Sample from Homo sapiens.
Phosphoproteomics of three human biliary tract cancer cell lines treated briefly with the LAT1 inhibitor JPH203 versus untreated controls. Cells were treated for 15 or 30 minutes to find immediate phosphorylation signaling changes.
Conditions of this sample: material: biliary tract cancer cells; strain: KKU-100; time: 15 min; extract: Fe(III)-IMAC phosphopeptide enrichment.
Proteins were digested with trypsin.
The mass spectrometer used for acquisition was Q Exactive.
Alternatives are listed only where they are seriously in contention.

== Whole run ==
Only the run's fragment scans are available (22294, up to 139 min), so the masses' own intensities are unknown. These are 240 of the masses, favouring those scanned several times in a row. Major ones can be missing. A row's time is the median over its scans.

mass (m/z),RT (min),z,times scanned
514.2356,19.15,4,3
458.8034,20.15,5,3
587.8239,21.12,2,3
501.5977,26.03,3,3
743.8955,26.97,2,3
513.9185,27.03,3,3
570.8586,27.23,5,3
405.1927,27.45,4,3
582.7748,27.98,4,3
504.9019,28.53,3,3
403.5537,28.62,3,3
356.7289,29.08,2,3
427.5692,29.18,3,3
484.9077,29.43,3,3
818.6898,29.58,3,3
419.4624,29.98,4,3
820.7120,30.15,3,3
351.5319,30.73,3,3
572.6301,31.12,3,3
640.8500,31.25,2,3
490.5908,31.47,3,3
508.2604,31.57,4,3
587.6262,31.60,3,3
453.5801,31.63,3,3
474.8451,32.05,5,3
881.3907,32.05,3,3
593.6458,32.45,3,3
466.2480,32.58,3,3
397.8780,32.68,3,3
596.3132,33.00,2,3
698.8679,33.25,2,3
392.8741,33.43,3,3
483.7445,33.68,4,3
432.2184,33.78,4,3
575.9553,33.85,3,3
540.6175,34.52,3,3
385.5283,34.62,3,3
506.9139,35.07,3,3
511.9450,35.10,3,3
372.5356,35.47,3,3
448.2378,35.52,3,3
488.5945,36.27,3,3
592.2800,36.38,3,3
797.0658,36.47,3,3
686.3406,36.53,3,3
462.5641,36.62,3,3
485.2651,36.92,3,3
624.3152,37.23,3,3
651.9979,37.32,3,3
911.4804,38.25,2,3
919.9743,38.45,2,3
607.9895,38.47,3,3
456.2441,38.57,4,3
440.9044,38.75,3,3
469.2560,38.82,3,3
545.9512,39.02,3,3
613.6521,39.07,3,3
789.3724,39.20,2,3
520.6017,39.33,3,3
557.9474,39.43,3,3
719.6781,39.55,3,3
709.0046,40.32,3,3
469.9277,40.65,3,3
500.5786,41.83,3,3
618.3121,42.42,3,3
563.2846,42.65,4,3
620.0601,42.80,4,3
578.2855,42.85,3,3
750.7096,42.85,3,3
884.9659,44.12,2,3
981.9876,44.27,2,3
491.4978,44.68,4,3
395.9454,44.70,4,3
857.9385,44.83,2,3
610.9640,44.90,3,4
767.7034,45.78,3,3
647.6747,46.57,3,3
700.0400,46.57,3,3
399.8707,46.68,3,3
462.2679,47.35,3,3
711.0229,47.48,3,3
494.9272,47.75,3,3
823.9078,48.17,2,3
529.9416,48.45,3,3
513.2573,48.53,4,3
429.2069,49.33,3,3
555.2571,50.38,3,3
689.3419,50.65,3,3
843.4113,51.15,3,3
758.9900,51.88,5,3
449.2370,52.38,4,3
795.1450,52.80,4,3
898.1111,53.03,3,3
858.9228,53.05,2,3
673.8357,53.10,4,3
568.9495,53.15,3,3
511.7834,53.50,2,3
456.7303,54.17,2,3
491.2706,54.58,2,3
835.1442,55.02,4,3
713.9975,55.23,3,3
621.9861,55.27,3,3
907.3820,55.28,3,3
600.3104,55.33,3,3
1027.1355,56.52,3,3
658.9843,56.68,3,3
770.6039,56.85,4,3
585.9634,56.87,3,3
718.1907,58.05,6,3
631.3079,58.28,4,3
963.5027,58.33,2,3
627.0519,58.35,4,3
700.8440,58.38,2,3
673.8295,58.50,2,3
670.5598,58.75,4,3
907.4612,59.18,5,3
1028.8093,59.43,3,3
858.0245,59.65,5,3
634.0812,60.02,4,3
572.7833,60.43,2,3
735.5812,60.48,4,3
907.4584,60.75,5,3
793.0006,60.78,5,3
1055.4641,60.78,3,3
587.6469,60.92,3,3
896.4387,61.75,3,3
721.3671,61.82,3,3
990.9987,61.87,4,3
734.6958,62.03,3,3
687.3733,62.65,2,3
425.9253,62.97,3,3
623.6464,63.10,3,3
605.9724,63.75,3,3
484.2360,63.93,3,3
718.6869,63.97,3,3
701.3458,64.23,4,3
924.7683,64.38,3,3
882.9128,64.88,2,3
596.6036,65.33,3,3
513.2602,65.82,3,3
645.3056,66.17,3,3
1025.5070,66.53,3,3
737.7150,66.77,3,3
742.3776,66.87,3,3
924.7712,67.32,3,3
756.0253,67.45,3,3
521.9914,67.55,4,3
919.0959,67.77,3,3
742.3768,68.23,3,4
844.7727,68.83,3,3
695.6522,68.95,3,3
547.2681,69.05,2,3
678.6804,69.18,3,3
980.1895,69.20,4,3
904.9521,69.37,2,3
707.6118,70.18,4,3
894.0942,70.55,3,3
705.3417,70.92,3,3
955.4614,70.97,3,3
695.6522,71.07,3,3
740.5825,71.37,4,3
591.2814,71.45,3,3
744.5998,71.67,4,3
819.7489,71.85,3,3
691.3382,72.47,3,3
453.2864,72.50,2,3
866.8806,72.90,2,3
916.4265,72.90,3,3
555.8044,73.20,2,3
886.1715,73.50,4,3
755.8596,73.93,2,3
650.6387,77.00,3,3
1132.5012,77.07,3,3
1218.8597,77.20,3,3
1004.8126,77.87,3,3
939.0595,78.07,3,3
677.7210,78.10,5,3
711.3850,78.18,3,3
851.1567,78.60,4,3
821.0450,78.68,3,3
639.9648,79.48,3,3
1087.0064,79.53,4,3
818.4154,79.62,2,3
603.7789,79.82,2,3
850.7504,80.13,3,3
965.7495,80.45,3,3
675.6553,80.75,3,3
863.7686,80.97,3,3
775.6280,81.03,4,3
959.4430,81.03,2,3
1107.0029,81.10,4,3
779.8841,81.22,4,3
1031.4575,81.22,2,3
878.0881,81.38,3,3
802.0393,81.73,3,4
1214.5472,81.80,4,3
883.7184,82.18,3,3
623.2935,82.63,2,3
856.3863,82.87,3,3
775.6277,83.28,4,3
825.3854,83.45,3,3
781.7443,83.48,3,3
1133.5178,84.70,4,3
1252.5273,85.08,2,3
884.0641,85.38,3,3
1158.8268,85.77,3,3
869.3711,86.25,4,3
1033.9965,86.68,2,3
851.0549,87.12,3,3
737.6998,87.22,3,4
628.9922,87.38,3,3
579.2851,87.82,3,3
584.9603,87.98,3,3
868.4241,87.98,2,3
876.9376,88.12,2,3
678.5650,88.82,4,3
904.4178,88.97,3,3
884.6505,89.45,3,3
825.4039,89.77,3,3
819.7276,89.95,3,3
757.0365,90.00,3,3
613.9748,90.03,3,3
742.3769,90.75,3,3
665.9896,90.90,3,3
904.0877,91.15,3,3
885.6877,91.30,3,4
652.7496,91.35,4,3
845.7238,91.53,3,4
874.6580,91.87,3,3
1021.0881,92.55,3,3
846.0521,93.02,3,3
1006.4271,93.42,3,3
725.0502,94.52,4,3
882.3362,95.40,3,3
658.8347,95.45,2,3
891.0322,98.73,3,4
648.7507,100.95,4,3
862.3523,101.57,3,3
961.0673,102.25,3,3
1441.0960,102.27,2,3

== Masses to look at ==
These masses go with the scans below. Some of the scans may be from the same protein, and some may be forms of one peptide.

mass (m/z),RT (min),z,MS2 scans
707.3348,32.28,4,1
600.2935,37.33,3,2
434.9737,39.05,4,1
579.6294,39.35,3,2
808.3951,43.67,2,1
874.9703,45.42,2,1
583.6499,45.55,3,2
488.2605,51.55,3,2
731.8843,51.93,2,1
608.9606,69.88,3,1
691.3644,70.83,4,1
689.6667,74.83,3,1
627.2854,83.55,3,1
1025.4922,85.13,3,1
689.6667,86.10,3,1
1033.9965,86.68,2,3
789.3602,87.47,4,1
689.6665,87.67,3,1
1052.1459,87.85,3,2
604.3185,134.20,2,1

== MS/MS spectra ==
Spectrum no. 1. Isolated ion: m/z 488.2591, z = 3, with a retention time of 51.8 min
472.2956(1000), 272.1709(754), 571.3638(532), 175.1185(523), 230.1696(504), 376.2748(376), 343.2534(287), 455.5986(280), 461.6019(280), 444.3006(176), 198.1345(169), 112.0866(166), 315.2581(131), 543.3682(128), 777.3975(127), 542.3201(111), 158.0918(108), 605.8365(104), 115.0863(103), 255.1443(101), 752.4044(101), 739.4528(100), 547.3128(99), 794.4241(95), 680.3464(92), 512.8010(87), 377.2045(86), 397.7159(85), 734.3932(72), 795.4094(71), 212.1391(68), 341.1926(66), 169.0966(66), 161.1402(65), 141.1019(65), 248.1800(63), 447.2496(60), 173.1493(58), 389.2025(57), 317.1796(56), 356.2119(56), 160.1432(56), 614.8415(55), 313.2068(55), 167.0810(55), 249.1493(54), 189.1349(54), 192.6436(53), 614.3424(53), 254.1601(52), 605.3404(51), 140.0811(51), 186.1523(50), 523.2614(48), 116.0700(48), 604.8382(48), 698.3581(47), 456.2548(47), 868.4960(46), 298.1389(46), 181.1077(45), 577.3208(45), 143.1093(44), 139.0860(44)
Possible peptides:
  [TMT6plex]-LEVPAERS[Phospho]PR (99%)
Ion assignments:
112.0866	Imm-R-17
141.1019	internal-PA-28
158.0918	y1-17
169.0966	internal-PA
175.1185	y1
230.1696	cleaved tag
249.1493	y4-98^2
254.1601	y2-18
255.1443	y2-17
272.1709	y2
298.1389	y4^2
315.2581	a1
341.1926	y3-98
343.2534	b1
397.7159	y7-98^2
444.3006	a2
447.2496	y8-98^2
455.5986	p-98^3
472.2956	b2
512.8010	b7^2
543.3682	a3
547.3128	b8-98^2
571.3638	b3
739.4528	b5
794.4241	y7-98
868.4960	b6

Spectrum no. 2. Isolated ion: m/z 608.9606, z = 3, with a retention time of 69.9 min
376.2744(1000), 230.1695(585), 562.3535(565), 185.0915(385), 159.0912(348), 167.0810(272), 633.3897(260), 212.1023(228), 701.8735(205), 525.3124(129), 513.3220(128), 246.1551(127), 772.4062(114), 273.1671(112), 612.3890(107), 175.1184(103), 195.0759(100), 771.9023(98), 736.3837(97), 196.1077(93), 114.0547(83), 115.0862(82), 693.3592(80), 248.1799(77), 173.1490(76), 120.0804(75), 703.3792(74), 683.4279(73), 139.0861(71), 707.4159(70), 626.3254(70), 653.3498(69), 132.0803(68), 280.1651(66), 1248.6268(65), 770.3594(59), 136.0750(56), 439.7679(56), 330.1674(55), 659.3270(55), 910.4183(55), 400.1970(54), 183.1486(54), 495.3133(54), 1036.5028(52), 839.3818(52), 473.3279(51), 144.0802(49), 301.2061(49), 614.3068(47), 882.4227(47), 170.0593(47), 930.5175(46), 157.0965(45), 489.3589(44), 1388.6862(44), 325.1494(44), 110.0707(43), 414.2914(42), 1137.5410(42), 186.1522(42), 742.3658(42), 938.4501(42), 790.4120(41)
Possible peptides:
  [Acetyl]-AAAS[Phospho]PLRDC[Carbamidomethyl]QAWK[TMT6plex] (99%)
Ion assignments:
114.0547	b1
157.0965	a2
159.0912	Imm-W
167.0810	b2-18
185.0915	b2
230.1695	cleaved tag
273.1671	y2-17^2
325.1494	b4-98
376.2744	y1
562.3535	y2
633.3897	y3
653.3498	y8^2
693.3592	y9-17^2
701.8735	y9^2
736.3837	y10-98^2
770.3594	internal-PLRDC[Carbamidomethyl]Q
771.9023	y11-98^2
772.4062	y11-98^2 isotope
1036.5028	y6

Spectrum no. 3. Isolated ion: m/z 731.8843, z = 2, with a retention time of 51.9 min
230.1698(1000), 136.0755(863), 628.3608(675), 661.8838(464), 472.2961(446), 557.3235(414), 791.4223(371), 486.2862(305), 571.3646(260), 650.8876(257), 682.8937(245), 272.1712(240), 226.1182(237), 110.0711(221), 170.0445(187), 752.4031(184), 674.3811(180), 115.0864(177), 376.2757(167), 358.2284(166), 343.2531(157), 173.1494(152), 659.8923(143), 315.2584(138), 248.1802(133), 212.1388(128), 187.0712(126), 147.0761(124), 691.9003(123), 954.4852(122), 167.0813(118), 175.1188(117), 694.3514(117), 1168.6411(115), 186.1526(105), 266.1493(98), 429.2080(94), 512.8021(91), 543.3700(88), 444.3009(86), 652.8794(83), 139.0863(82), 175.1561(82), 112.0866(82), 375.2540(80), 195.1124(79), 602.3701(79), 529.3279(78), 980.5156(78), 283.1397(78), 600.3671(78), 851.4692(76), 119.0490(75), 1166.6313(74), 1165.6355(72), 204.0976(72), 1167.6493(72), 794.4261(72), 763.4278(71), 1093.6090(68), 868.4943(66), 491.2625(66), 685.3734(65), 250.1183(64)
Same neutral mass as scan 1, in a different charge state and at about the same time. Recurring here: scan 1's b1, b2, b3, b6, b7^2, y1 and y2.
Possible peptides:
  [TMT6plex]-LEVPAERS[Phospho]PR (99%)
Ion assignments:
112.0866	Imm-R-17
175.1188	y1
230.1698	cleaved tag
272.1712	y2
315.2584	a1
343.2531	b1
444.3009	a2
472.2961	b2
512.8021	b7^2
543.3700	a3
571.3646	b3
682.8937	p-98^2
794.4261	y7-98
868.4943	b6
1093.6090	b8-98

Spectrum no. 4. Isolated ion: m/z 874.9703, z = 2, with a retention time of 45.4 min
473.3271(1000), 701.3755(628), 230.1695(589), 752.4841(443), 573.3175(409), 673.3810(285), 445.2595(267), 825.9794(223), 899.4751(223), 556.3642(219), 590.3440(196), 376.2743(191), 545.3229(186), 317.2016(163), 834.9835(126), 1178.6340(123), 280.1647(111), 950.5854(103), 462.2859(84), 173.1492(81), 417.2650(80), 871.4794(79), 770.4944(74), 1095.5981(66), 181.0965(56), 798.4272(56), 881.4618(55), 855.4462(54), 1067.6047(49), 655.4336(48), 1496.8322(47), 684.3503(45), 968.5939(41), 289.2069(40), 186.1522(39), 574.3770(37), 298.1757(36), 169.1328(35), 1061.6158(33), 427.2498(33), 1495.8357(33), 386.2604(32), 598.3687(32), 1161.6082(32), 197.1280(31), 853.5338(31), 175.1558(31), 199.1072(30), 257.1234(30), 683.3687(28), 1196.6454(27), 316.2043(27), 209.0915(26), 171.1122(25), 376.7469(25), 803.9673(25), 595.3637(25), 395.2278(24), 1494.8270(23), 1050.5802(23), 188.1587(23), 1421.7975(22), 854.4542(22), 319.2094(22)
Possible peptides:
  [TMT6plex]-SQQQPTPVT[Phospho]PK[TMT6plex] (99%)
Ion assignments:
169.1328	internal-PV-28
171.1122	internal-PT-28
181.0965	internal-PT-18
197.1280	internal-PV
199.1072	internal-PT
230.1695	cleaved tag
257.1234	internal-QQ
280.1647	internal-TPV-18
289.2069	a1
298.1757	internal-TPV
317.2016	b1
376.2743	y1
376.7469	y5-98^2
395.2278	internal-PTPV
417.2650	a2
427.2498	b2-18
445.2595	b2
473.3271	y2
545.3229	a3
556.3642	y3-98
573.3175	b3
655.4336	y4-98
673.3810	a4
683.3687	b4-18
684.3503	b4-17
701.3755	b4
752.4841	y5-98
798.4272	b5
825.9794	p-98^2
853.5338	y6-98
871.4794	a6
881.4618	b6-18
899.4751	b6
950.5854	y7-98
1067.6047	a8
1095.5981	b8
1178.6340	b9-98

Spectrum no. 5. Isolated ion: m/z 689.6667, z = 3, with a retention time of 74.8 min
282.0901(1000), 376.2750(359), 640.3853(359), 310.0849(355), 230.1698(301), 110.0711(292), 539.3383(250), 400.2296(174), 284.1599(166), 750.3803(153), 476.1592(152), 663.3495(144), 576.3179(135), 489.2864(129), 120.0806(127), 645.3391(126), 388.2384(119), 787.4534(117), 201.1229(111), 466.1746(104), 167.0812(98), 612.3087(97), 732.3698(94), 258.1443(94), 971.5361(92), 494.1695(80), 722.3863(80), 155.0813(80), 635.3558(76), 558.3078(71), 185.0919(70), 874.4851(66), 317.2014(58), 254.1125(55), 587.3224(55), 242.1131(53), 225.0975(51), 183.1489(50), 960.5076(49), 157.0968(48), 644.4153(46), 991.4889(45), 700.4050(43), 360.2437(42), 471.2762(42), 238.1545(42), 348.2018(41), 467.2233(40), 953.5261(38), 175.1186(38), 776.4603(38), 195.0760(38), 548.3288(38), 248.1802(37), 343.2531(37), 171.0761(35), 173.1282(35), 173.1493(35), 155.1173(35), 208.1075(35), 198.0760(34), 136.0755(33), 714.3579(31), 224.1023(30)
Possible peptides:
  [TMT6plex]-SATSSSPGSPLHSLETS[Phospho]L (40%)
  [TMT6plex]-SATSSSPGSPLHS[Phospho]LETSL (25%)
  [TMT6plex]-SATSSSPGSPLHSLET[Phospho]SL (20%)
Localization is not certain.
Ion assignments, assuming the first:
110.0711	Imm-H
201.1229	y2-98
224.1023	internal-SPG-18
230.1698	cleaved tag
242.1131	internal-SPG
317.2014	b1
348.2018	internal-PLH
360.2437	a2
388.2384	b2
467.2233	internal-HSLE
471.2762	b3-18
489.2864	b3
558.3078	b4-18
576.3179	b4
635.3558	a5
645.3391	b5-18
663.3495	b5
722.3863	a6
732.3698	b6-18
750.3803	b6
991.4889	b9

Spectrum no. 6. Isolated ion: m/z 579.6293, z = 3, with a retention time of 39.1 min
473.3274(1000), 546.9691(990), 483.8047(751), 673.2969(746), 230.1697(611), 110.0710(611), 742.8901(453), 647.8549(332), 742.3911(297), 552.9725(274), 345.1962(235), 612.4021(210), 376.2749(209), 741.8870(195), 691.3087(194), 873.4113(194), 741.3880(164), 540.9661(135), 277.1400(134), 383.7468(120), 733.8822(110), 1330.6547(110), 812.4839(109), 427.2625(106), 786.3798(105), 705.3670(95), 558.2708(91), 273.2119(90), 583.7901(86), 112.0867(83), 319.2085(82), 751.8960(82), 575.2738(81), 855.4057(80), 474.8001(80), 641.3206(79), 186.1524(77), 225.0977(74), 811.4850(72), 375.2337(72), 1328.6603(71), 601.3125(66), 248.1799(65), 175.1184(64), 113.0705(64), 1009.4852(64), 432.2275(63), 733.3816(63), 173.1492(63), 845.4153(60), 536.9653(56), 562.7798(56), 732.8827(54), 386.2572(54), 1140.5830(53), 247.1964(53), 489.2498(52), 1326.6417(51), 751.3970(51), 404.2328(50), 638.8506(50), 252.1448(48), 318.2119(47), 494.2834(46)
Possible peptides:
  [TMT6plex]-DSGS[Phospho]DLSHRPK[TMT6plex] (95%)
Ion assignments:
110.0710	Imm-H
112.0867	Imm-R-17
225.0977	internal-SH
230.1697	cleaved tag
345.1962	b1
375.2337	y4-17^2
376.2749	y1
383.7468	y4^2
404.2328	a2
427.2625	y5^2
432.2275	b2
473.3274	y2
474.8001	y6-18^2
483.8047	y6^2
489.2498	b3
494.2834	internal-LSHR
546.9691	p-98^3
558.2708	b4-98
583.7901	b9-98^2
612.4021	y3-17
647.8549	y10-98^2
673.2969	b5-98
786.3798	b6-98
873.4113	b7-98

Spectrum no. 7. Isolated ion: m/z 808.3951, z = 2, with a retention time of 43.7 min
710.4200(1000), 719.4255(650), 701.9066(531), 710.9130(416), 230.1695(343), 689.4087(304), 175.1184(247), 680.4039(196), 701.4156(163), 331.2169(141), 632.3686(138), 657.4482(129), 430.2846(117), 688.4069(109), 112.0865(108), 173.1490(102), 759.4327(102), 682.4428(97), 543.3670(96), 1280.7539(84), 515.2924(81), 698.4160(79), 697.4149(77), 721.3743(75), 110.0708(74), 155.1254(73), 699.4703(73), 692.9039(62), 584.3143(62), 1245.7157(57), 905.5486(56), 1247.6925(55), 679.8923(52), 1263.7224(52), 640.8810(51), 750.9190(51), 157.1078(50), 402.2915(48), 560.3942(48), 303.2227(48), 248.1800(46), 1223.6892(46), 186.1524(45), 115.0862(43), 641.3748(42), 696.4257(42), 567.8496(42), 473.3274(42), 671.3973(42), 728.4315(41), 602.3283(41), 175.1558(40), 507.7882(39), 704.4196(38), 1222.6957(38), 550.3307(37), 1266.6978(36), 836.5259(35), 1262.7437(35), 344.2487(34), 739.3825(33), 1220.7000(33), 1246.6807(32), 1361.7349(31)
Possible peptides:
  [TMT6plex]-TVLRHS[Phospho]GSLT[Phospho]R (50%)
  [TMT6plex]-TVLRHS[Phospho]GS[Phospho]LTR (40%)
Localization is not certain.
Ion assignments, assuming the first:
110.0708	Imm-H
112.0865	Imm-R-17
157.1078	y1-18
175.1184	y1
230.1695	cleaved tag
303.2227	a1
331.2169	b1
402.2915	a2
430.2846	b2
515.2924	y5-98
543.3670	b3
682.4428	b4-17
699.4703	b4
836.5259	b5
905.5486	b6-98

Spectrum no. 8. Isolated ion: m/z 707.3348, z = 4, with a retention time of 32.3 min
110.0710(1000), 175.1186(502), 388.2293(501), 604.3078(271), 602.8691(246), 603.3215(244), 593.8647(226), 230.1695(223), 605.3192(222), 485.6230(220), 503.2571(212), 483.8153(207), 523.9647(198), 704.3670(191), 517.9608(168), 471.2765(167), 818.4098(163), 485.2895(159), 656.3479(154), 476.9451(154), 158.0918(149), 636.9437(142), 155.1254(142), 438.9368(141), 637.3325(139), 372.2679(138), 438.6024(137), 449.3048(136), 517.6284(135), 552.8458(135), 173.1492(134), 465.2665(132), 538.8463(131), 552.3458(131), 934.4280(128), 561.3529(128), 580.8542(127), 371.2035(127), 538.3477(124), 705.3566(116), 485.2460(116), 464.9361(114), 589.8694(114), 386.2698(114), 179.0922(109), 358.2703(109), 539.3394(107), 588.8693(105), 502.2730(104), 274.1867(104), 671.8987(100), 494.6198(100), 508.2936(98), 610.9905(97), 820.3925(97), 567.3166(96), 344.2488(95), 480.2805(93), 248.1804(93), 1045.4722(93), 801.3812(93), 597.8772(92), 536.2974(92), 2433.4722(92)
Possible peptides:
  [TMT6plex]-RK[TMT6plex]PGS[Phospho]HTHS[Phospho]ASEDNTTNNVR (65%)
  [TMT6plex]-RK[TMT6plex]PGS[Phospho]HTHSAS[Phospho]EDNTTNNVR (25%)
Localization is not certain.
Ion assignments, assuming the first:
110.0710	Imm-H
158.0918	y1-17
175.1186	y1
230.1695	cleaved tag
274.1867	y2
371.2035	y3-17
372.2679	b2^2
386.2698	b1
388.2293	y3
449.3048	b4^2
483.8153	b5-98^2
485.2460	y4-17
502.2730	y4
552.3458	b6-98^2
552.8458	b6-98^2 isotope
602.8691	b7-98^2
603.3215	y5
704.3670	y6
801.3812	y7-17
818.4098	y7

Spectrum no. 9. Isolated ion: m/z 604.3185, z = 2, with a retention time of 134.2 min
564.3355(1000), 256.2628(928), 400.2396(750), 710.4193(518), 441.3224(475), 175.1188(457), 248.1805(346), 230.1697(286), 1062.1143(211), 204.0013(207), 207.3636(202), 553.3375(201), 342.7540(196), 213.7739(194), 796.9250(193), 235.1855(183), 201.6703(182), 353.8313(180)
Possible peptides:
  [TMT6plex]-VFPHRS[Phospho]R (45%)
Ion assignments:
175.1188	y1
230.1697	cleaved tag
400.2396	y3-98
710.4193	b4

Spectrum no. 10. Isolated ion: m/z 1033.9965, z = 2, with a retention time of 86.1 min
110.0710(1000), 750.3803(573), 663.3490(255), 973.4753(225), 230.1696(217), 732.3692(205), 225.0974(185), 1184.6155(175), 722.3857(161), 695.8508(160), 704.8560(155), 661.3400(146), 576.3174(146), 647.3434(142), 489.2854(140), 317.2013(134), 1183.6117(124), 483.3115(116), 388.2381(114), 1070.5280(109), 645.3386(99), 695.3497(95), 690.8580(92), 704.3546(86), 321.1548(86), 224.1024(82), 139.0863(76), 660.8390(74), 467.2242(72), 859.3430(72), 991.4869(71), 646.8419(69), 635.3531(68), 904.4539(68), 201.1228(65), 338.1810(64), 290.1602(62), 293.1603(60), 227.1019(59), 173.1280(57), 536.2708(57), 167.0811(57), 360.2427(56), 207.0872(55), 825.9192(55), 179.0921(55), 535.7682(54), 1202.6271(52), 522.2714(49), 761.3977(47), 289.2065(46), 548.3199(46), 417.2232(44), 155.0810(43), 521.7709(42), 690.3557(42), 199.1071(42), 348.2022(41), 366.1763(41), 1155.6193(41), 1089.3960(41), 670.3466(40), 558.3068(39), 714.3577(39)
Possible peptides:
  [TMT6plex]-SATSSSPGS[Phospho]PLHSLETSL (90%)
Ion assignments:
110.0710	Imm-H
155.0810	internal-PG
201.1228	y2-18
207.0872	internal-HS-18
225.0974	internal-HS
230.1696	cleaved tag
289.2065	a1
317.2013	b1
338.1810	internal-LHS
348.2022	internal-PLH
360.2427	a2
388.2381	b2
467.2242	internal-HSLE
489.2854	b3
548.3199	a4
558.3068	b4-18
576.3174	b4
635.3531	a5
645.3386	b5-18
660.8390	b12-98^2
663.3490	b5
704.3546	b13-98^2
722.3857	a6
732.3692	b6-18
750.3803	b6
904.4539	b8
973.4753	b9-98
1070.5280	b10-98
1183.6117	b11-98
1184.6155	b11-98 isotope

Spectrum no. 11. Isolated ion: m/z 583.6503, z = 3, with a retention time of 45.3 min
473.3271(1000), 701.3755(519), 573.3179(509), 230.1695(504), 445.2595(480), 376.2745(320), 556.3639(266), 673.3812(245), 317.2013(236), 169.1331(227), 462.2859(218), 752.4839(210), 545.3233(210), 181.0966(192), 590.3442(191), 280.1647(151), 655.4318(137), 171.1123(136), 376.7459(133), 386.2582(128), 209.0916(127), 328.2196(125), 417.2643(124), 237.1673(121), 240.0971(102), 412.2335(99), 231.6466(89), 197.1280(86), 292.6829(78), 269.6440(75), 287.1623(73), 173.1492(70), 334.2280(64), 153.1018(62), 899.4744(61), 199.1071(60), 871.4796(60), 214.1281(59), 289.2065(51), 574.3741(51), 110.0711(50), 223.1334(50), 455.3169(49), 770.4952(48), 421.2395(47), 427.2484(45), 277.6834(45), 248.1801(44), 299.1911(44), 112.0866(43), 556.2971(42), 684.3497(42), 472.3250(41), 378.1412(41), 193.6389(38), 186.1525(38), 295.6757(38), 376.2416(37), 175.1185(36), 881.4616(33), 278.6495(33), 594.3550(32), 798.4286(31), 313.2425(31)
Same neutral mass as scan 4, at another charge and at about the same time. Recurring here: scan 4's b1, b2, b3, b4, b5, b6, y1 and y2.
Possible peptides:
  [TMT6plex]-SQQQPTPVT[Phospho]PK[TMT6plex] (99%)
Ion assignments:
169.1331	internal-PV-28
171.1123	internal-PT-28
181.0966	internal-PT-18
197.1280	internal-PV
199.1071	internal-PT
230.1695	cleaved tag
237.1673	y2^2
289.2065	a1
317.2013	b1
328.2196	y4-98^2
376.2745	y1
376.7459	y5-98^2
378.1412	internal-PVT[Phospho]
417.2643	a2
427.2484	b2-18
445.2595	b2
455.3169	y2-18
473.3271	y2
545.3233	a3
556.2971	b3-17
556.3639	y3-98
573.3179	b3
655.4318	y4-98
673.3812	a4
684.3497	b4-17
701.3755	b4
752.4839	y5-98
798.4286	b5
871.4796	a6
881.4616	b6-18
899.4744	b6

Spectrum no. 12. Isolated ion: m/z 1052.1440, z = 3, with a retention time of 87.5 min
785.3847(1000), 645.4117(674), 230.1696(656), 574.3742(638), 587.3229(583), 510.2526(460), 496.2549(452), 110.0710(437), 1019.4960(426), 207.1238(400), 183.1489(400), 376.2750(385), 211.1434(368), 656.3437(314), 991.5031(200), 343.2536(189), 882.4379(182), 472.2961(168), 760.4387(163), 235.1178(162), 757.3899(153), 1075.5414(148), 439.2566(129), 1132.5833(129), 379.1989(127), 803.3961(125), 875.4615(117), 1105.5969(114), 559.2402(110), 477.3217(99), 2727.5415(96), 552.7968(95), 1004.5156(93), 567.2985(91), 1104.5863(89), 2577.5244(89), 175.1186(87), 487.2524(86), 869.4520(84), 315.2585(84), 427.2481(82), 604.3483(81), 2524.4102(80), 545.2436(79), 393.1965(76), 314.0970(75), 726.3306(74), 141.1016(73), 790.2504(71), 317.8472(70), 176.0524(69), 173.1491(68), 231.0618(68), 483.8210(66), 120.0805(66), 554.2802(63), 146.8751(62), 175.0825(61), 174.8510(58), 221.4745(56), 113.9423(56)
Possible peptides:
  [TMT6plex]-IEDS[Phospho]EPHIPLIDDT[Phospho]DAEDDAPTK[TMT6plex] (99%)
Ion assignments:
110.0710	Imm-H
183.1489	internal-IP-28
207.1238	internal-PH-28
211.1434	internal-IP
230.1696	cleaved tag
231.0618	internal-DD
235.1178	internal-PH
315.2585	a1
343.2536	b1
376.2750	y1
439.2566	internal-PLID
472.2961	b2
477.3217	y2
510.2526	b7-98^2
554.2802	internal-PLIDD
559.2402	b7^2
574.3742	y3
587.3229	b3
645.4117	y4
656.3437	b4-98
760.4387	y5
785.3847	b5-98
875.4615	y6
882.4379	b6-98
1004.5156	y7
1075.5414	y8
1132.5833	b8-98

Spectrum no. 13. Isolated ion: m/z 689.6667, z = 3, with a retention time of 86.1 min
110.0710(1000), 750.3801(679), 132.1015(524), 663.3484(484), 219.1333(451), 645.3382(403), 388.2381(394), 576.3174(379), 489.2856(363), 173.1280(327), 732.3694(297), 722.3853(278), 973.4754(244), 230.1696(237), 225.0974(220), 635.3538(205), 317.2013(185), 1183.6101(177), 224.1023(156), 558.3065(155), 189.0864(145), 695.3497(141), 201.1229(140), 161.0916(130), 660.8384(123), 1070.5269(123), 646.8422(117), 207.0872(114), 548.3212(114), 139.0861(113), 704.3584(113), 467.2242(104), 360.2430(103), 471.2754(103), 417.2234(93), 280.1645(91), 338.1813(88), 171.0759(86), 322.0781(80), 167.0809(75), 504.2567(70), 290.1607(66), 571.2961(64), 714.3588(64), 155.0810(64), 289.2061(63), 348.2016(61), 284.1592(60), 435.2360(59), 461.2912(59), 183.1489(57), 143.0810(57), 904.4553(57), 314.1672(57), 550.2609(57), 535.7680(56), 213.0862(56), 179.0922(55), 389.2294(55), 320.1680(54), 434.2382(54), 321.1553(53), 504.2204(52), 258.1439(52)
The same neutral mass as scan 10, in a different charge state and at about the same time. Recurring here: that scan's b1, b2, b3, b4, b5, b6 and b8.
Possible peptides:
  [TMT6plex]-SATSSSPGS[Phospho]PLHSLETSL (99%)
Ion assignments:
110.0710	Imm-H
132.1015	y1
155.0810	internal-PG
161.0916	internal-TS-28
171.0759	internal-TS-18
189.0864	internal-TS
201.1229	y2-18
207.0872	internal-HS-18
219.1333	y2
225.0974	internal-HS
230.1696	cleaved tag
289.2061	a1
317.2013	b1
320.1680	internal-LHS-18
322.0781	internal-PGS[Phospho]
338.1813	internal-LHS
348.2016	internal-PLH
360.2430	a2
388.2381	b2
435.2360	internal-PLHS
461.2912	a3
467.2242	internal-HSLE
471.2754	b3-18
489.2856	b3
548.3212	a4
558.3065	b4-18
576.3174	b4
635.3538	a5
645.3382	b5-18
660.8384	b12-98^2
663.3484	b5
704.3584	b13-98^2
722.3853	a6
732.3694	b6-18
750.3801	b6
904.4553	b8
973.4754	b9-98
1070.5269	b10-98
1183.6101	b11-98

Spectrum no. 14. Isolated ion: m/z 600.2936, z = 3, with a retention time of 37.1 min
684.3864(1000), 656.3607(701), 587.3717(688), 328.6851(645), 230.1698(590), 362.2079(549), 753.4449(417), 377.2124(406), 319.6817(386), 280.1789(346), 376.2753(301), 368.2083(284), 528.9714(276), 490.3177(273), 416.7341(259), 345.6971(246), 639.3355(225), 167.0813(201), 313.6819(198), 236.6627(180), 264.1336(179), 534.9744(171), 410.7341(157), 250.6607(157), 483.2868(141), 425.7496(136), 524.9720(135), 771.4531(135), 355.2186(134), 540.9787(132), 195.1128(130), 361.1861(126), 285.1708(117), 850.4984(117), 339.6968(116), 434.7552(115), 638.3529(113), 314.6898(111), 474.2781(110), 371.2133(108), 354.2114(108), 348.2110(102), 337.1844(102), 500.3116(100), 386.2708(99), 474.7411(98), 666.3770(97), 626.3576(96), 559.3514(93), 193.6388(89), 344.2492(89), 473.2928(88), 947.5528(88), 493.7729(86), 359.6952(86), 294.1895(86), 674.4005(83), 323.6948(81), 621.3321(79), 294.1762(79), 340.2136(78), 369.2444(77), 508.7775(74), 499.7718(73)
Possible peptides:
  [TMT6plex]-RNSS[Phospho]PPPS[Phospho]PNK[TMT6plex] (85%)
  [TMT6plex]-RNS[Phospho]SPPPS[Phospho]PNK[TMT6plex] (10%)
Localization is not certain.
Ion assignments, assuming the first:
193.6388	b1^2
230.1698	cleaved tag
250.6607	b2^2
285.1708	b3-18^2
294.1762	b3^2
294.1895	y3^2
328.6851	b4-98^2
376.2753	y1
377.2124	b5-98^2
386.2708	b1
425.7496	y6-98^2
473.2928	y2-17
474.2781	y7-98^2
474.7411	y6^2
483.2868	b2-17
490.3177	y2
500.3116	b2
559.3514	a3
587.3717	y3
656.3607	b4-98
753.4449	y5-98
850.4984	y6-98
947.5528	y7-98

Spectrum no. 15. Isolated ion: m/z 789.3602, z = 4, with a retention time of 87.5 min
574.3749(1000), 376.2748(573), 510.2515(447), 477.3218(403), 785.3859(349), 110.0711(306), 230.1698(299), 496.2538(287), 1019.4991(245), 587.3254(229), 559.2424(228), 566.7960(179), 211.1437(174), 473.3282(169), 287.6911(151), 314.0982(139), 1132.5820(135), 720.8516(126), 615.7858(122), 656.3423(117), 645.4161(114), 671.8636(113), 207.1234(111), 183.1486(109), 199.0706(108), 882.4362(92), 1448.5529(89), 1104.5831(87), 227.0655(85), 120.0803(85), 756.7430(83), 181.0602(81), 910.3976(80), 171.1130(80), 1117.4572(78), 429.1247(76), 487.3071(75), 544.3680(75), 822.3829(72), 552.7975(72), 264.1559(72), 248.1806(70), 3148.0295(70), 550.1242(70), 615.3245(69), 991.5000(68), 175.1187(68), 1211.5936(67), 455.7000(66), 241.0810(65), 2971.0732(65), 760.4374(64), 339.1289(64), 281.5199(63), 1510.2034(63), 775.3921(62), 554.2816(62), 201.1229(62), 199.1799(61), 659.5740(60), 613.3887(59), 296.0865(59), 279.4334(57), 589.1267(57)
The same neutral mass as scan 12, at another charge and at about the same time. Shared peaks include scan 12's b3, b7^2, y1, y2, y3, y4 and y5.
Possible peptides:
  [TMT6plex]-IEDS[Phospho]EPHIPLIDDT[Phospho]DAEDDAPTK[TMT6plex] (99%)
Ion assignments:
110.0711	Imm-H
183.1486	internal-IP-28
211.1437	internal-IP
230.1698	cleaved tag
287.6911	y3^2
376.2748	y1
477.3218	y2
510.2515	b7-98^2
554.2816	internal-PLIDD
559.2424	b7^2
566.7960	b8-98^2
574.3749	y3
587.3254	b3
615.3245	b9-98^2
615.7858	b8^2
645.4161	y4
656.3423	b4-98
671.8636	b10-98^2
720.8516	b10^2
760.4374	y5
785.3859	b5-98
882.4362	b6-98
1019.4991	b7-98
1132.5820	b8-98

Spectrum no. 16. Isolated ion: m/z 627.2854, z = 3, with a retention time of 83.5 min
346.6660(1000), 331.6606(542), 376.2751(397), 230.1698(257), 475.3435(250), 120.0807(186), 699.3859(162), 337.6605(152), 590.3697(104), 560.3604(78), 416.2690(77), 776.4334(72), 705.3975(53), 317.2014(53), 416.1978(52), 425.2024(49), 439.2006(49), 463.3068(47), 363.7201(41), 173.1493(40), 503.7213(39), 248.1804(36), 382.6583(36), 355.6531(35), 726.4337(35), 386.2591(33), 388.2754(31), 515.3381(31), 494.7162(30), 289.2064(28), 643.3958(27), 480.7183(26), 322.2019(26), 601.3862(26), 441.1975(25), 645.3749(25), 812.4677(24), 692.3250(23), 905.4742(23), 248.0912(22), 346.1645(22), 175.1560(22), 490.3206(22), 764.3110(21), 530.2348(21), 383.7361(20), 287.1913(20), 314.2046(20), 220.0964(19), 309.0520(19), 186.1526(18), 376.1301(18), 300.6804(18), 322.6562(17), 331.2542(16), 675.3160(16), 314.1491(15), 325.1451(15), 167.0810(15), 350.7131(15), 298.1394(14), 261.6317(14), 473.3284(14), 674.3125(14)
Possible peptides: unknown

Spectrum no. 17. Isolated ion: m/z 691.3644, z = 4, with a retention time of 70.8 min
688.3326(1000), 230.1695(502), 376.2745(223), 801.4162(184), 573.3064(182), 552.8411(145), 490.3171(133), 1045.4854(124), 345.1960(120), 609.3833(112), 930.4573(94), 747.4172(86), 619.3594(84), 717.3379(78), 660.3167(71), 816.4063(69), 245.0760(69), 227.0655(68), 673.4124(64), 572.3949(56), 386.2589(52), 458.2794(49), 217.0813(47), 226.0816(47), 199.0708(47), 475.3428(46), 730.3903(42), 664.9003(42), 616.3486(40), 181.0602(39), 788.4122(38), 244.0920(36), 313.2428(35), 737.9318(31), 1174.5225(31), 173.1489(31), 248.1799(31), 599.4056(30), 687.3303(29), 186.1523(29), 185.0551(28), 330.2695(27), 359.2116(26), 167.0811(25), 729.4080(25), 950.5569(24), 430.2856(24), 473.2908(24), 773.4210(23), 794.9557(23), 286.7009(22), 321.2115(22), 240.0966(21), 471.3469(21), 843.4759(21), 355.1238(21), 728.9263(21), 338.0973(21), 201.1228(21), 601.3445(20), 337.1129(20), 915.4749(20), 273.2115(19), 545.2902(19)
Possible peptides:
  [TMT6plex]-DLDDIEDENEQLK[TMT6plex]QENK[TMT6plex] (99%)
Ion assignments:
217.0813	internal-ED-28
226.0816	internal-EN-18
227.0655	internal-ED-18
230.1695	cleaved tag
244.0920	internal-EN
245.0760	internal-ED
345.1960	b1
376.2745	y1
430.2856	a2
458.2794	b2
471.3469	internal-LK[TMT6plex]
473.2908	y2-17
490.3171	y2
552.8411	y5^2
573.3064	b3
599.4056	internal-QLK[TMT6plex]
601.3445	y3-18
609.3833	y6^2
619.3594	y3
664.9003	y7-17^2
673.4124	y7^2
688.3326	b4
728.9263	y8-18^2
729.4080	y4-18
730.3903	y4-17
737.9318	y8^2
747.4172	y4
773.4210	a5
794.9557	y9^2
801.4162	b5
930.4573	b6
1045.4854	b7
1174.5225	b8

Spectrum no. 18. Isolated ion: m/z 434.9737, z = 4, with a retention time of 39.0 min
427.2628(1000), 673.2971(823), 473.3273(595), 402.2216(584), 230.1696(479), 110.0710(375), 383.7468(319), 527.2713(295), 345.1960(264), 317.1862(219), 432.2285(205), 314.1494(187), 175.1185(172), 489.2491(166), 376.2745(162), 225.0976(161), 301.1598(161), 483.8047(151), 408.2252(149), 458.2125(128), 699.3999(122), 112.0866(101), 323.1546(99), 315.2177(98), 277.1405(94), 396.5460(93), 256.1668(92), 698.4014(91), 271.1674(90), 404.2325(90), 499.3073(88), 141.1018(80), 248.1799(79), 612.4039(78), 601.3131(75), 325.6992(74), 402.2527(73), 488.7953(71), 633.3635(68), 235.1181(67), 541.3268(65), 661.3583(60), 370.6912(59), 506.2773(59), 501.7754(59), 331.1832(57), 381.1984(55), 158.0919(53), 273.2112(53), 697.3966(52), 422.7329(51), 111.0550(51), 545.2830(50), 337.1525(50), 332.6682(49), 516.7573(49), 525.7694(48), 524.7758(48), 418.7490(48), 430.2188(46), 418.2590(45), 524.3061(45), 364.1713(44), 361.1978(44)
Same neutral mass as scan 6, in a different charge state and at about the same time. Recurring here: scan 6's b1, b2, b3, y1, y2, y4^2, y5^2 and y6^2.
Possible peptides:
  [TMT6plex]-DSGS[Phospho]DLSHRPK[TMT6plex] (98%)
Ion assignments:
110.0710	Imm-H
112.0866	Imm-R-17
225.0976	internal-SH
230.1696	cleaved tag
256.1668	y4^3
315.2177	y3^2
345.1960	b1
376.2745	y1
381.1984	internal-SHR
383.7468	y4^2
404.2325	a2
418.2590	y5-18^2
418.7490	y5-17^2
427.2628	y5^2
432.2285	b2
473.3273	y2
483.8047	y6^2
489.2491	b3
612.4039	y3-17
673.2971	b5-98

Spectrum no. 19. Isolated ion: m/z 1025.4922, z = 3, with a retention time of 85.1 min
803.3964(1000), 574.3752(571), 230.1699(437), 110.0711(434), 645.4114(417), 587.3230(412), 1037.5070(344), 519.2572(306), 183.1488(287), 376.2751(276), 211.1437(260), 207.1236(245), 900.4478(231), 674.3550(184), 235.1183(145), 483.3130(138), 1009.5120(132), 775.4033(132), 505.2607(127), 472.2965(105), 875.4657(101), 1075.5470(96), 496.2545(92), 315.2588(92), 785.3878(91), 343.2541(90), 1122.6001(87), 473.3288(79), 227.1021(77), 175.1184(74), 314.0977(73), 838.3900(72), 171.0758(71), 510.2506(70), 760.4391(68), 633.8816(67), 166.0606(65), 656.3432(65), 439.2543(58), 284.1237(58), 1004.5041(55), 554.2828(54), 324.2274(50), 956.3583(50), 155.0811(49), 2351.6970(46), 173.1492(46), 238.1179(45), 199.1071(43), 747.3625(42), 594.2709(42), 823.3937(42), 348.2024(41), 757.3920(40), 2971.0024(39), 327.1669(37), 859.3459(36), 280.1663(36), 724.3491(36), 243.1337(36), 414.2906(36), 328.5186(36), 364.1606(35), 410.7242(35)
Against scan 12, this peptide measures about 79.96 Da lighter. The peaks in common include that scan's b3, y1, y3, y4, y5, y6, y7 and y8. Moved by the same mass, divided by the ion's charge: that scan's b7^2 to 519.2572.
Possible peptides:
  [TMT6plex]-IEDSEPHIPLIDDT[Phospho]DAEDDAPTK[TMT6plex] (99%)
Ion assignments:
110.0711	Imm-H
183.1488	internal-IP-28
199.1071	internal-PT
207.1236	internal-PH-28
211.1437	internal-IP
227.1021	internal-EP
230.1699	cleaved tag
235.1183	internal-PH
284.1237	internal-DAP
315.2588	a1
324.2274	internal-IPL
343.2541	b1
348.2024	internal-PHI
364.1606	internal-EPH
376.2751	y1
439.2543	internal-PLID
472.2965	b2
510.2506	b7-18^2
519.2572	b7^2
554.2828	internal-PLIDD
574.3752	y3
587.3230	b3
645.4114	y4
656.3432	b4-18
674.3550	b4
760.4391	y5
775.4033	a5
785.3878	b5-18
803.3964	b5
875.4657	y6
900.4478	b6
1004.5041	y7
1009.5120	a7
1037.5070	b7
1075.5470	y8

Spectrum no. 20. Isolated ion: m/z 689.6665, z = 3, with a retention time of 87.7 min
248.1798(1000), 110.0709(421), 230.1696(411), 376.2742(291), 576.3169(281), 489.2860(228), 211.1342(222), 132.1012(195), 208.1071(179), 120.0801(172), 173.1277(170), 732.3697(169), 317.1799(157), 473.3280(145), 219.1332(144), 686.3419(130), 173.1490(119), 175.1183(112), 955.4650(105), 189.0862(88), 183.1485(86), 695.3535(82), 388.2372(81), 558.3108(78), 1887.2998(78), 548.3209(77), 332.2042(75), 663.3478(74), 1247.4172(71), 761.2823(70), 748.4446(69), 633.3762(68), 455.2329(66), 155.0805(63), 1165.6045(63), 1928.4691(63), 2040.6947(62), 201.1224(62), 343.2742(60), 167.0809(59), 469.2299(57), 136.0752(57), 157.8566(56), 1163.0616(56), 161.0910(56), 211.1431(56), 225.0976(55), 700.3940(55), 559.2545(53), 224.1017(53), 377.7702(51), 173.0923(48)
The same precursor as scan 13, but 2 min later. A modification may sit on another residue here, which would move the fragments between the two sites. The peaks in common include that scan's b2, b3, b4, b5, y1 and y2.
Possible peptides:
  [TMT6plex]-SATSSS[Phospho]PGSPLHSLETSL (50%)
  [TMT6plex]-SATSSSPGS[Phospho]PLHSLETSL (25%)
  [TMT6plex]-SATSSSPGSPLHS[Phospho]LETSL (5%)
Localization is not certain.
Ion assignments, assuming the first:
110.0709	Imm-H
132.1012	y1
201.1224	y2-18
219.1332	y2
230.1696	cleaved tag
388.2372	b2
489.2860	b3
548.3209	a4
558.3108	b4-18
576.3169	b4
663.3478	b5
732.3697	b6-98

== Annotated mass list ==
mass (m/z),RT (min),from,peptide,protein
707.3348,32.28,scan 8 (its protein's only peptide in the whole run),[TMT6plex]-RK[TMT6plex]PGS[Phospho]HTHS[Phospho]ASEDNTTNNVR (site uncertain),JAG1 (rests on one peptide)
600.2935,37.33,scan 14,[TMT6plex]-RNSS[Phospho]PPPS[Phospho]PNK[TMT6plex] (site uncertain),ATP2B1
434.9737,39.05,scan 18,[TMT6plex]-DSGS[Phospho]DLSHRPK[TMT6plex],KAT7
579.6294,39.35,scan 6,[TMT6plex]-DSGS[Phospho]DLSHRPK[TMT6plex],KAT7
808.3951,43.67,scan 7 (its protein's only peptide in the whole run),[TMT6plex]-TVLRHS[Phospho]GSLT[Phospho]R (site uncertain),ATP11A (rests on one peptide)
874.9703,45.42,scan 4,[TMT6plex]-SQQQPTPVT[Phospho]PK[TMT6plex],KAT7
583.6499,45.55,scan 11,[TMT6plex]-SQQQPTPVT[Phospho]PK[TMT6plex],KAT7
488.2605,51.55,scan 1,[TMT6plex]-LEVPAERS[Phospho]PR,RASAL2
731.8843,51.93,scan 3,[TMT6plex]-LEVPAERS[Phospho]PR,RASAL2
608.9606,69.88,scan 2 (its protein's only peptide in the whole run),[Acetyl]-AAAS[Phospho]PLRDC[Carbamidomethyl]QAWK[TMT6plex],TTC38 (rests on one peptide)
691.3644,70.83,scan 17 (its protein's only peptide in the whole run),[TMT6plex]-DLDDIEDENEQLK[TMT6plex]QENK[TMT6plex],PAWR (rests on one peptide)
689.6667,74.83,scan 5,[TMT6plex]-SATSSSPGSPLHSLETS[Phospho]L (site uncertain),ATP2B1 (or a close relative)
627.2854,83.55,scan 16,unassigned,-
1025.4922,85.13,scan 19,[TMT6plex]-IEDSEPHIPLIDDT[Phospho]DAEDDAPTK[TMT6plex],ATP2B1
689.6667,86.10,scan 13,[TMT6plex]-SATSSSPGS[Phospho]PLHSLETSL,ATP2B1 (or a close relative)
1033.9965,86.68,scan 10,[TMT6plex]-SATSSSPGS[Phospho]PLHSLETSL,ATP2B1 (or a close relative)
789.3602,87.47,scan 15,[TMT6plex]-IEDS[Phospho]EPHIPLIDDT[Phospho]DAEDDAPTK[TMT6plex],ATP2B1
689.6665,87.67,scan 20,[TMT6plex]-SATSSS[Phospho]PGSPLHSLETSL (site uncertain),ATP2B1 (or a close relative)
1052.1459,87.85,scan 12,[TMT6plex]-IEDS[Phospho]EPHIPLIDDT[Phospho]DAEDDAPTK[TMT6plex],ATP2B1
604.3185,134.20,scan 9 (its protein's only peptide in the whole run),[TMT6plex]-VFPHRS[Phospho]R (only a guess),"ZNF316, if the peptide is right (rests on one peptide)"

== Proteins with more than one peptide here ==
- Scans 4, 6, 11 and 18: 2 peptides of Histone acetyltransferase KAT7 (KAT7, O95251). These scans cover residues 80-90 and 161-171 of its 611 residues.
- Scans 5, 10, 12, 13, 14, 15, 19 and 20: 3 peptides of Plasma membrane calcium-transporting ATPase 1 (ATP2B1, P20020). These scans cover residues 1152-1185 and 1203-1220 of its 1220 residues. 1 of the peptides could also come from a close relative.